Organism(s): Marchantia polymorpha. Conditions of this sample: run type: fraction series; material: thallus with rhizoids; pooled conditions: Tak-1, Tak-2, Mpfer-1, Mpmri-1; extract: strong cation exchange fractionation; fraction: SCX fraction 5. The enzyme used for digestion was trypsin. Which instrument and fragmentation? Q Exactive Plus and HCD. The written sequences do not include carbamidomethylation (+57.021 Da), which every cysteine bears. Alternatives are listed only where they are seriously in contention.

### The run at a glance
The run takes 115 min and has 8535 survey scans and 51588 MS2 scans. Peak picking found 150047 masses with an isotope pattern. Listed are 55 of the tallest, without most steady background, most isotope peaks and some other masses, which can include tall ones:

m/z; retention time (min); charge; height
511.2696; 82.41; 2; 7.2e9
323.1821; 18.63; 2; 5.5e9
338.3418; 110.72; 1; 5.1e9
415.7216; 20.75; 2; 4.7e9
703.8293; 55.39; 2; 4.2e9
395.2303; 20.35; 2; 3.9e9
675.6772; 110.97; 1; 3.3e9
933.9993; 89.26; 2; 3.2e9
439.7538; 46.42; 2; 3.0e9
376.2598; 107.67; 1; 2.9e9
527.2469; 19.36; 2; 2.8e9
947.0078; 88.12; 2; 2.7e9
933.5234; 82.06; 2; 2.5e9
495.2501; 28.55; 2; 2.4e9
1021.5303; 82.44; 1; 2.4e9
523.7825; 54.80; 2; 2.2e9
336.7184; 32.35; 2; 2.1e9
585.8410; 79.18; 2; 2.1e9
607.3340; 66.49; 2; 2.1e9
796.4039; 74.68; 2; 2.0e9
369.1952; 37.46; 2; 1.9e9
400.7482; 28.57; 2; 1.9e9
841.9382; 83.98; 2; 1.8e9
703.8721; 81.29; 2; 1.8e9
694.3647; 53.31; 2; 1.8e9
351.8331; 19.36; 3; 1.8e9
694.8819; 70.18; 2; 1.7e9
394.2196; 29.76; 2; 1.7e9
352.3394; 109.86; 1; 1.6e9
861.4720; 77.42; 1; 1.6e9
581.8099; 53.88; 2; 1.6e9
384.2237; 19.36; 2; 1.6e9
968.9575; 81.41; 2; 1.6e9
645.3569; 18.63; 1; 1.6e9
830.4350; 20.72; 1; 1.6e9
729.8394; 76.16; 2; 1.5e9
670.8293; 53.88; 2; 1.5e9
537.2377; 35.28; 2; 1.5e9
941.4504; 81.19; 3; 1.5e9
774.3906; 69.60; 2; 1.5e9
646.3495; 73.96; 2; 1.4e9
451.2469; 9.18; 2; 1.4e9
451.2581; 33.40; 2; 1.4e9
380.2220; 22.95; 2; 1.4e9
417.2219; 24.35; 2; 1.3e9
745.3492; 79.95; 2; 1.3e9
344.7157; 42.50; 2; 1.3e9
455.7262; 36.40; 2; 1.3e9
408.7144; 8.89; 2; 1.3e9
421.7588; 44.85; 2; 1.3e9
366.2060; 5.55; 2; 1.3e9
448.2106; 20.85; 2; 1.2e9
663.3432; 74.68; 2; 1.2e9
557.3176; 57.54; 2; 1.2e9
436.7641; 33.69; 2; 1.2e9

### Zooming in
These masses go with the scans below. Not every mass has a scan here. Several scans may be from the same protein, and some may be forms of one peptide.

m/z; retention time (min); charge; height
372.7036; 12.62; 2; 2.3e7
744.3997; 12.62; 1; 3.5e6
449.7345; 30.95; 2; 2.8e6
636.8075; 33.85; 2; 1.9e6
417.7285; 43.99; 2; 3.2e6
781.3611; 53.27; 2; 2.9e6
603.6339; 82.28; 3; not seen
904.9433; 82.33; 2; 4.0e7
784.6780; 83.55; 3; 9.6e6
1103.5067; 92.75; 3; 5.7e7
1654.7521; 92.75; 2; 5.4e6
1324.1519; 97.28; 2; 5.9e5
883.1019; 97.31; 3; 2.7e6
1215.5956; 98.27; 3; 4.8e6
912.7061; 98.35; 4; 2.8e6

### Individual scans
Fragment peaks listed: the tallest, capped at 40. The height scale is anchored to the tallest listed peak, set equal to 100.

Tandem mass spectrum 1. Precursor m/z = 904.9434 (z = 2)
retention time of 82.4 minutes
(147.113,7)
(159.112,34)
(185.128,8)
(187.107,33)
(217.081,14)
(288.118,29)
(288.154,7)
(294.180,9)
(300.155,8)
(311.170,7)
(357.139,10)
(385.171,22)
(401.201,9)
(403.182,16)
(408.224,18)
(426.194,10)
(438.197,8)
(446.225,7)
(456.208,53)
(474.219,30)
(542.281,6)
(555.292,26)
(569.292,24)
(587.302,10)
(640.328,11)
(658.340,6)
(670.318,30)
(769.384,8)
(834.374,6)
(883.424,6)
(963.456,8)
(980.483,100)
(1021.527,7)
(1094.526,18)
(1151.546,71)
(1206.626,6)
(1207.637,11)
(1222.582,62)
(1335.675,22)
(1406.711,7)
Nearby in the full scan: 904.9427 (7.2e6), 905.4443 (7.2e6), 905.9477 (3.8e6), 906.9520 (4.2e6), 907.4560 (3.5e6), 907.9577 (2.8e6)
Explained peaks: 147.113 is y1 +K, 294.180 is y2 +F, 408.224 is y3 +N, 555.292 is y4 +F, 670.318 is y5 +D, 769.384 is y6 +V, 883.424 is y7 +N, 980.483 is y8 +P, 1094.526 is y9 +N, 1151.546 is y10 +G, 1222.582 is y11 +A, 1335.675 is y12 +L, 1406.711 is y13 +A, 187.107 is b2 +SV, 288.154 is b3 +T, 403.182 is b4 +D, 474.219 is b5 +A, 587.302 is b6 +L, 658.340 is b7 +A, 963.456 is y8-17, 385.171 is b4-18, 456.208 is b5-18, 569.292 is b6-18, 640.328 is b7-18, 159.112 is a2, 446.225 is a5, 185.128 is int(AL), 217.081 is int(TD), 288.118 is int(TDA), 300.155 is int(DAL), 311.170 is int(PNV), 401.201 is int(TDAL), 426.194 is int(PNVD)
Potential peptides:
1. SVTDALAGNPNVDFNFK	near certain, 99%
Source protein: Ycf54-like protein (AXG93_2931s1720, A0A176VVZ6)

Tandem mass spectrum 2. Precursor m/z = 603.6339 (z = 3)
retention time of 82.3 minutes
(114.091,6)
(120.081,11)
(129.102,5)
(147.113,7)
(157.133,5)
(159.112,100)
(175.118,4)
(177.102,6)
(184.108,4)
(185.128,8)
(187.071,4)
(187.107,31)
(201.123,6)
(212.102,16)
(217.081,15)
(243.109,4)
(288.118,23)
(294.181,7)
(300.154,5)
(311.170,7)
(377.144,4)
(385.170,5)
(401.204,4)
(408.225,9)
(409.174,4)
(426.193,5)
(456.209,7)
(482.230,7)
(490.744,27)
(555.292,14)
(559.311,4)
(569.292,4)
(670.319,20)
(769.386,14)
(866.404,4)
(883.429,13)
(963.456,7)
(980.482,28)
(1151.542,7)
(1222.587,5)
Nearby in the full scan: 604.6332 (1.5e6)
The same neutral mass as scan 1, in a different charge state and at about the same time. Recurring here: that scan's y3, y4, y5, y6, y7, y8, y10 and y11.
Explained peaks: 147.113 is y1 +K, 294.181 is y2 +F, 408.225 is y3 +N, 555.292 is y4 +F, 670.319 is y5 +D, 769.386 is y6 +V, 883.429 is y7 +N, 980.482 is y8 +P, 490.744 is y8^2, 1151.542 is y10 +GN, 1222.587 is y11 +A, 187.107 is b2 +SV, 129.102 is y1-18, 866.404 is y7-17, 963.456 is y8-17, 482.230 is y8-17^2, 385.170 is b4-18, 456.209 is b5-18, 569.292 is b6-18, 159.112 is a2, 157.133 is int(AL-28), 184.108 is int(NP-28), 185.128 is int(AL), 187.071 is int(DA), 201.123 is int(VT), 212.102 is int(NP), 217.081 is int(TD), 243.109 is int(AGN), 288.118 is int(TDA), 300.154 is int(DAL), 311.170 is int(PNV), 377.144 is int(DFN), 401.204 is int(TDAL), 120.081 is F immonium
Potential peptides:
1. SVTDALAGNPNVDFNFK	near certain, 99%
Source protein: Ycf54-like protein (AXG93_2931s1720, A0A176VVZ6)

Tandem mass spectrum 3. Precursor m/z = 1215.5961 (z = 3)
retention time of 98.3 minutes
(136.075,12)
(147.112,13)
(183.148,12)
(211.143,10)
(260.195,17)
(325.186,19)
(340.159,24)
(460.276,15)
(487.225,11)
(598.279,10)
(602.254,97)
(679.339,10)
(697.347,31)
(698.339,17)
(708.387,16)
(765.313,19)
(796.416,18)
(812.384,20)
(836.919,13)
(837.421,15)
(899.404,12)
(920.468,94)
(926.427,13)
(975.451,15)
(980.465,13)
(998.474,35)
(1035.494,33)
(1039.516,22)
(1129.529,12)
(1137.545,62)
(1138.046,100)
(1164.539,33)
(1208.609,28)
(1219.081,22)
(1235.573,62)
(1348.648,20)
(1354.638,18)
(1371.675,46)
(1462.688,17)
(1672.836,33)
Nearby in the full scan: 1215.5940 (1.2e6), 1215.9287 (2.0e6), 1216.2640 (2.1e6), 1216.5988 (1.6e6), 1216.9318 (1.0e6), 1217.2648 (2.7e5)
Explained peaks: 147.112 is y1 +K, 260.195 is y2 +L, 460.276 is y4 +AE, 708.387 is y6 +TF, 920.468 is y8 +PD, 1035.494 is y9 +D, 1164.539 is y10 +E, 1235.573 is y11 +A, 1348.648 is y12 +L, 1462.688 is y13 +N, 1672.836 is y15 +PL, 836.919 is y15^2, 1137.545 is y21^2, 1219.081 is y22^2 +Y, 697.347 is b8, 796.416 is b9 +V, 998.474 is b11 +SD, 1208.609 is b13 +PI, 1371.675 is b14 +Y, 679.339 is b8-18, 980.465 is b11-18, 183.148 is int(PL-28), 211.143 is int(PL), 325.186 is int(PLN), 340.159 is int(PGGQ), 487.225 is int(PGGQF), 602.254 is int(PGGQFD), 136.075 is Y immonium, 837.421 is y15^2+i, 1138.046 is y21^2+i
Potential peptides:
1. VSGGPLGEVSDPIYPGGQFDPLNLAEDPDTFAELK	very likely, 90%
Source protein: a variant or close relative of Chlorophyll a-b binding protein, chloroplastic (AXG93_1527s1090, A0A176WAT8)

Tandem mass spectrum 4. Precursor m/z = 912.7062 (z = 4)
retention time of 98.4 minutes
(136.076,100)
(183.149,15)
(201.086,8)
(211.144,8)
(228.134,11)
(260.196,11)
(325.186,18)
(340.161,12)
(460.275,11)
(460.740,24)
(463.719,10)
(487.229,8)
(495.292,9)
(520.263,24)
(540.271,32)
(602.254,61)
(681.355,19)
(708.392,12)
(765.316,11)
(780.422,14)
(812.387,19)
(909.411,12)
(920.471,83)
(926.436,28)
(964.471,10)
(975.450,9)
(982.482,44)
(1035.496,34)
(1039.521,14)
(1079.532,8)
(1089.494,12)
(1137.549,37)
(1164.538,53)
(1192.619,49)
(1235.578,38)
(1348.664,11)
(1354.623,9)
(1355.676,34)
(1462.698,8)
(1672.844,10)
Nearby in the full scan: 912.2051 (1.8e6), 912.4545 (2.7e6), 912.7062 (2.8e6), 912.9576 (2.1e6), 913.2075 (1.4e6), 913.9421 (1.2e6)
Explained peaks: 260.196 is y2 +LK, 460.275 is y4 +AE, 708.392 is y6 +TF, 920.471 is y8 +PD, 460.740 is y8^2, 1035.496 is y9 +D, 1164.538 is y10 +E, 1235.578 is y11 +A, 1348.664 is y12 +L, 1462.698 is y13 +N, 1672.844 is y15 +PL, 1137.549 is y21^2, 183.149 is int(PL-28), 201.086 is int(AE), 211.144 is int(PL), 228.134 is int(LN), 325.186 is int(PLN), 340.161 is int(PGGQ), 487.229 is int(PGGQF), 602.254 is int(PGGQFD), 136.076 is Y immonium
Potential peptides:
1. VSGGPLGEVSDPIYPGGQFDPLNLAEDPDTFAELK with an M+3 precursor	very likely, 90%
Source protein: a variant or close relative of Chlorophyll a-b binding protein, chloroplastic (AXG93_1527s1090, A0A176WAT8)

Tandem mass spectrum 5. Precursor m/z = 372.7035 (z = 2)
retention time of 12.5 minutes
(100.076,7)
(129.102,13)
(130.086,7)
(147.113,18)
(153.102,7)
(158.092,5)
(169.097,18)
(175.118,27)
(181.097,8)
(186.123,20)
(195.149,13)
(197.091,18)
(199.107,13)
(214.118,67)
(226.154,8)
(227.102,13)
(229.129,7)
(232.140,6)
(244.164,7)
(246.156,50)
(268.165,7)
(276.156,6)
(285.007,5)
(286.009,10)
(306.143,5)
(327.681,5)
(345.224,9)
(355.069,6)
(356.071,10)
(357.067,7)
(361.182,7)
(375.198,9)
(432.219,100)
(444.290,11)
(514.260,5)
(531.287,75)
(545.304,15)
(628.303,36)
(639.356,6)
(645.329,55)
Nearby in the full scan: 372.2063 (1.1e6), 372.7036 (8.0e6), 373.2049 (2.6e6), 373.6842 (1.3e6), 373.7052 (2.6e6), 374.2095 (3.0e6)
Explained peaks: 175.118 is y1 +R, 246.156 is y2 +A, 375.198 is y3 +E, 432.219 is y4 +G, 531.287 is y5 +V, 645.329 is y6 +N, 214.118 is b2 +VN, 158.092 is y1-17, 229.129 is y2-17, 514.260 is y5-17, 628.303 is y6-17, 197.091 is b2-17, 186.123 is a2
Potential peptides:
1. VNVGEAR	near certain, 99%
Source protein: Chlorophyll a-b binding protein, chloroplastic (AXG93_1527s1090, A0A176WAT8)

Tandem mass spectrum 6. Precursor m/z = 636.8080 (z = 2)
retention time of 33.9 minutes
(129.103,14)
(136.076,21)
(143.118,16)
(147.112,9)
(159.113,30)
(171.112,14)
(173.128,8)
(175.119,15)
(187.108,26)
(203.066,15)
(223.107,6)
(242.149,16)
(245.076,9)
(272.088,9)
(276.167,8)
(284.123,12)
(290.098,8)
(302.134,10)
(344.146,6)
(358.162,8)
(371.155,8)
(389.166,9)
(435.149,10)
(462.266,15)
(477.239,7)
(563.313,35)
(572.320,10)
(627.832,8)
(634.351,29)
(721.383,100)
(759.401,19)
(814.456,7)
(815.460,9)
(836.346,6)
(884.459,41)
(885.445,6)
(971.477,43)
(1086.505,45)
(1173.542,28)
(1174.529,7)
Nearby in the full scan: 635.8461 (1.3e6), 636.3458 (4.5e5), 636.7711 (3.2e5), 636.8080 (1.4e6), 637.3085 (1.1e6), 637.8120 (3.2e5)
Explained peaks: 175.119 is y1 +R, 276.167 is y2 +T, 462.266 is y4 +SV, 563.313 is y5 +T, 634.351 is y6 +A, 721.383 is y7 +S, 971.477 is y9 +SY, 1086.505 is y10 +D, 1173.542 is y11 +S, 187.108 is b2 +VS, 302.134 is b3 +D, 389.166 is b4 +S, 477.239 is y9-18^2, 284.123 is b3-18, 371.155 is b4-18, 159.113 is a2, 203.066 is int(SD), 272.088 is int(SDS-18), 290.098 is int(SDS), 136.076 is Y immonium
Potential peptides:
1. VSDSYSATSVTR	near certain, 99%
Source protein: MACPF domain-containing protein (Mp_5g18270, A0AAF6BJP1)

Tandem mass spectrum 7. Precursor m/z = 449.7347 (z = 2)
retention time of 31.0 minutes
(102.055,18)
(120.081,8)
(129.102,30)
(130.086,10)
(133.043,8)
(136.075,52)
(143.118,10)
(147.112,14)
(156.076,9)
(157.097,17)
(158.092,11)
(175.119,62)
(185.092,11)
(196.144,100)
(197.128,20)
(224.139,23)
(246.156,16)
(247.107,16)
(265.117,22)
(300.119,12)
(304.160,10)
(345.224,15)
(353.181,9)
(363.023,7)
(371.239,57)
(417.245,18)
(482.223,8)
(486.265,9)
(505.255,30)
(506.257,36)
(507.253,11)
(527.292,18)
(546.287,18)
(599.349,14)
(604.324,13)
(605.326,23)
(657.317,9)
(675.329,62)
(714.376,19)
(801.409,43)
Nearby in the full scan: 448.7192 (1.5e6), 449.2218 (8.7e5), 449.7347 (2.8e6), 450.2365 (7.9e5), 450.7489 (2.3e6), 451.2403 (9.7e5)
Explained peaks: 175.119 is y1 +R, 371.239 is y3 +PV, 486.265 is y4 +D, 599.349 is y5 +I, 714.376 is y6 +D, 801.409 is y7 +S, 185.092 is b2 +PS, 300.119 is b3 +D, 158.092 is y1-17, 157.097 is a2
Potential peptides:
1. PSDIDPVR	very likely, 90%

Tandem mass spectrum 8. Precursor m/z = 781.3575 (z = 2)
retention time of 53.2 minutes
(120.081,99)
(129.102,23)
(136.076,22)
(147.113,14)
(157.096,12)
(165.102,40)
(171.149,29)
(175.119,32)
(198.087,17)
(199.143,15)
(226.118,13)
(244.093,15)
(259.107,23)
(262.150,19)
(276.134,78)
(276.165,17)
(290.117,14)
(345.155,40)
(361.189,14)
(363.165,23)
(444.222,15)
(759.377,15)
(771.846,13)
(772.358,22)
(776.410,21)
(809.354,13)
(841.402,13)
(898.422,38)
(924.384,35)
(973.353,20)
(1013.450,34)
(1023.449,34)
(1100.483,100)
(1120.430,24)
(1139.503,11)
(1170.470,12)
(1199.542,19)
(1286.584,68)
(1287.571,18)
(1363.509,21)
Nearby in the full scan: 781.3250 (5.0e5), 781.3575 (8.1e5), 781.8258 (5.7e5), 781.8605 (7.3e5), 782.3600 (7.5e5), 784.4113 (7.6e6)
Explained peaks: 175.119 is y1 +R, 276.165 is y2 +T, 841.402 is y7, 898.422 is y8 +G, 1013.450 is y9 +N[Deamidated], 1100.483 is y10 +S, 1199.542 is y11 +V, 1286.584 is y12 +S, 276.134 is b2 +FQ, 363.165 is b3 +S, 259.107 is b2-17, 345.155 is b3-18, 444.222 is b4-18, 1139.503 is b11-18, 772.358 is prec-18^2, 120.081 is F immonium
Potential peptides:
1. FQSVSN[Deamidated]GTTSFETR	near certain, 99%
Source protein: MACPF domain-containing protein (Mp_5g18270, A0AAF6BJP1)

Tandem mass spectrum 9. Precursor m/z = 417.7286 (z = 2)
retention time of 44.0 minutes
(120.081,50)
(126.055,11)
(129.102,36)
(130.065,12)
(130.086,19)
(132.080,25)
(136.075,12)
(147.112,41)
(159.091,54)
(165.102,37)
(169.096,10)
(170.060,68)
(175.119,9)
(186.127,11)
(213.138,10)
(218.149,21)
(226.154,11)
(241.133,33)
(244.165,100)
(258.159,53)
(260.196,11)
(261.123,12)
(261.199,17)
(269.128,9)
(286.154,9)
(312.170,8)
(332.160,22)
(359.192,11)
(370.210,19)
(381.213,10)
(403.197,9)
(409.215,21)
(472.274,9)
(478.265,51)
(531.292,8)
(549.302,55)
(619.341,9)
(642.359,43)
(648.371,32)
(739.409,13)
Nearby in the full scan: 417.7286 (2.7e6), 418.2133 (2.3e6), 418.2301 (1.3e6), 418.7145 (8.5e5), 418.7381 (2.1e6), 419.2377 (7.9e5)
Explained peaks: 147.112 is y1 +K, 218.149 is y2 +A, 381.213 is y3 +Y, 478.265 is y4 +P, 549.302 is y5 +A, 648.371 is y6 +V, 286.154 is b2 +WV, 129.102 is y1-18, 130.086 is y1-17, 258.159 is a2, 409.215 is prec-17^2, 332.160 is int(APY), 403.197 is int(APYA), 136.075 is Y immonium, 159.091 is W immonium
Potential peptides:
1. WVAPYAK	near certain, 99%
Source protein: Ycf54-like protein (AXG93_2931s1720, A0A176VVZ6)

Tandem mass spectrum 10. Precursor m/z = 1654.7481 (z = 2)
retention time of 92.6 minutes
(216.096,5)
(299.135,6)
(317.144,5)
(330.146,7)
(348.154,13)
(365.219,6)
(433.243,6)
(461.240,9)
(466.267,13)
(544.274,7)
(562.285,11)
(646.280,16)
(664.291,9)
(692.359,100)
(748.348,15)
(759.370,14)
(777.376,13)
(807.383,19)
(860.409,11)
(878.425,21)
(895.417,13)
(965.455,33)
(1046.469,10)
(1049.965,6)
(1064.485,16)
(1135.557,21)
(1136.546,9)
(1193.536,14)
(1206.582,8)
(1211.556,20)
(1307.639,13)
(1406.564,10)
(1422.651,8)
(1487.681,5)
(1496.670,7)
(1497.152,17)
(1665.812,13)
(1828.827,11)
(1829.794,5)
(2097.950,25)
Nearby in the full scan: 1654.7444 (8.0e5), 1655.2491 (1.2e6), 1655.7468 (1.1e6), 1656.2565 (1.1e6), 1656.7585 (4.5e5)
Explained peaks: 365.219 is y3 +FAK, 466.267 is y4 +T, 692.359 is y6 +PE, 807.383 is y7 +D, 965.455 is y9 +SA, 1135.557 is y11 +GL, 1206.582 is y12 +A, 1307.639 is y13 +T, 1422.651 is y14 +D, 1828.827 is y17 +YGW, 2097.950 is y20 +PGD, 1496.670 is y28^2, 216.096 is b3 +SGA, 317.144 is b4 +T, 664.291 is b7 +PSY, 777.376 is b8 +L, 878.425 is b9 +T, 1064.485 is b11 +GE, 1211.556 is b12 +F, 1487.681 is y28-18^2, 299.135 is b4-18, 646.280 is b7-18, 759.370 is b8-18, 860.409 is b9-18, 1046.469 is b11-18, 1193.536 is b12-18, 330.146 is int(PSY-18), 348.154 is int(PSY), 461.240 is int(PSYL), 562.285 is int(PSYLT)
Potential peptides:
1. SGATPSYLTGEFPGDYGWDTAGLSADPETFAK	near certain, 99%
Source protein: Chlorophyll a-b binding protein, chloroplastic (AXG93_1527s1090, A0A176WAT8)

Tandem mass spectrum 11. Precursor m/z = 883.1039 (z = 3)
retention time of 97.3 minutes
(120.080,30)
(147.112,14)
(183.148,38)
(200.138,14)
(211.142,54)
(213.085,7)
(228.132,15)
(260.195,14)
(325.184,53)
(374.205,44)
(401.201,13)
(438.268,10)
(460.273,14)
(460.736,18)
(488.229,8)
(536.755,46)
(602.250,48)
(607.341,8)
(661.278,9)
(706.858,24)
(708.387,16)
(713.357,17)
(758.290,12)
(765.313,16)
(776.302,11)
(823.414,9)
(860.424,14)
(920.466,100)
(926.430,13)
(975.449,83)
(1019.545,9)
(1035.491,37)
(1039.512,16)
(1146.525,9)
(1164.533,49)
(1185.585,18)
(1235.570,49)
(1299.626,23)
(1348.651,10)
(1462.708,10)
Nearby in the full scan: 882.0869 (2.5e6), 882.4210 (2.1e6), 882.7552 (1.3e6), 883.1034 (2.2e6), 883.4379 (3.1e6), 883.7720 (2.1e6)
Compared with scan 3, this peptide measures about 997.48 Da lighter. Shared peaks include that scan's y2, y4, y6, y8, y9, y10, y11 and y12. Moved by the same mass: that scan's b14 to 374.205 (b3 here).
Explained peaks: 147.112 is y1 +K, 260.195 is y2 +L, 460.273 is y4 +AE, 607.341 is y5 +F, 708.387 is y6 +T, 823.414 is y7 +D, 920.466 is y8 +P, 460.736 is y8^2, 1035.491 is y9 +D, 1164.533 is y10 +E, 1235.570 is y11 +A, 1348.651 is y12 +L, 211.142 is b2 +PI, 374.205 is b3 +Y, 713.357 is b7, 860.424 is b8 +F, 975.449 is b9 +D, 1185.585 is b11 +PL, 1299.626 is b12 +N, 1146.525 is y10-18, 183.148 is a2, 200.138 is int(LN-28), 213.085 is int(DP), 228.132 is int(LN), 325.184 is int(PLN), 438.268 is int(PLNL), 602.250 is int(PGGQFD), 661.278 is int(PDTFAE), 120.080 is F immonium
Potential peptides:
1. PIYPGGQFDPLNLAEDPDTFAELK	near certain, 99%
Source protein: a variant or close relative of Chlorophyll a-b binding protein, chloroplastic (AXG93_1527s1090, A0A176WAT8)

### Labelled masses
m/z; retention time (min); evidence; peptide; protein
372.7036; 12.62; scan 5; VNVGEAR; Chlorophyll a-b binding protein, chloroplastic (A0A176WAT8)
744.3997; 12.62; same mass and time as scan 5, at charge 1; VNVGEAR; Chlorophyll a-b binding protein, chloroplastic (A0A176WAT8)
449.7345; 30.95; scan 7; PSDIDPVR; -
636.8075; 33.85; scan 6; VSDSYSATSVTR; MACPF domain-containing protein (A0AAF6BJP1)
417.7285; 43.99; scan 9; WVAPYAK; Ycf54-like protein (A0A176VVZ6)
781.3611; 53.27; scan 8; FQSVSN[Deamidated]GTTSFETR; MACPF domain-containing protein (A0AAF6BJP1)
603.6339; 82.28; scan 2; SVTDALAGNPNVDFNFK; Ycf54-like protein (A0A176VVZ6)
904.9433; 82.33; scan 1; SVTDALAGNPNVDFNFK; Ycf54-like protein (A0A176VVZ6)
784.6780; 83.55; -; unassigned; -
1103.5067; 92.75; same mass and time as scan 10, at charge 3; SGATPSYLTGEFPGDYGWDTAGLSADPETFAK; Chlorophyll a-b binding protein, chloroplastic (A0A176WAT8)
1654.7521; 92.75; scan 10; SGATPSYLTGEFPGDYGWDTAGLSADPETFAK; Chlorophyll a-b binding protein, chloroplastic (A0A176WAT8)
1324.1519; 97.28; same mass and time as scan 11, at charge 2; PIYPGGQFDPLNLAEDPDTFAELK; a variant or close relative of Chlorophyll a-b binding protein, chloroplastic (A0A176WAT8)
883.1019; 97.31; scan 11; PIYPGGQFDPLNLAEDPDTFAELK; a variant or close relative of Chlorophyll a-b binding protein, chloroplastic (A0A176WAT8)
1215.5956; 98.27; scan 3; VSGGPLGEVSDPIYPGGQFDPLNLAEDPDTFAELK; a variant or close relative of Chlorophyll a-b binding protein, chloroplastic (A0A176WAT8)
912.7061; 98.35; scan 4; VSGGPLGEVSDPIYPGGQFDPLNLAEDPDTFAELK with an M+3 precursor; a variant or close relative of Chlorophyll a-b binding protein, chloroplastic (A0A176WAT8)

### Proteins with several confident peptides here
- Scans 1, 2 and 9: 2 peptides of Ycf54-like protein (AXG93_2931s1720, A0A176VVZ6). These scans cover residues 326-342 and 347-353 of its 368 residues.
- Scans 3, 4, 5, 10 and 11: 4 peptides of Chlorophyll a-b binding protein, chloroplastic (AXG93_1527s1090, A0A176WAT8) or of its close relatives.
- Scans 6 and 8: 2 peptides of MACPF domain-containing protein (Mp_5g18270, A0AAF6BJP1). These scans cover residues 228-241 and 249-260 of its 633 residues.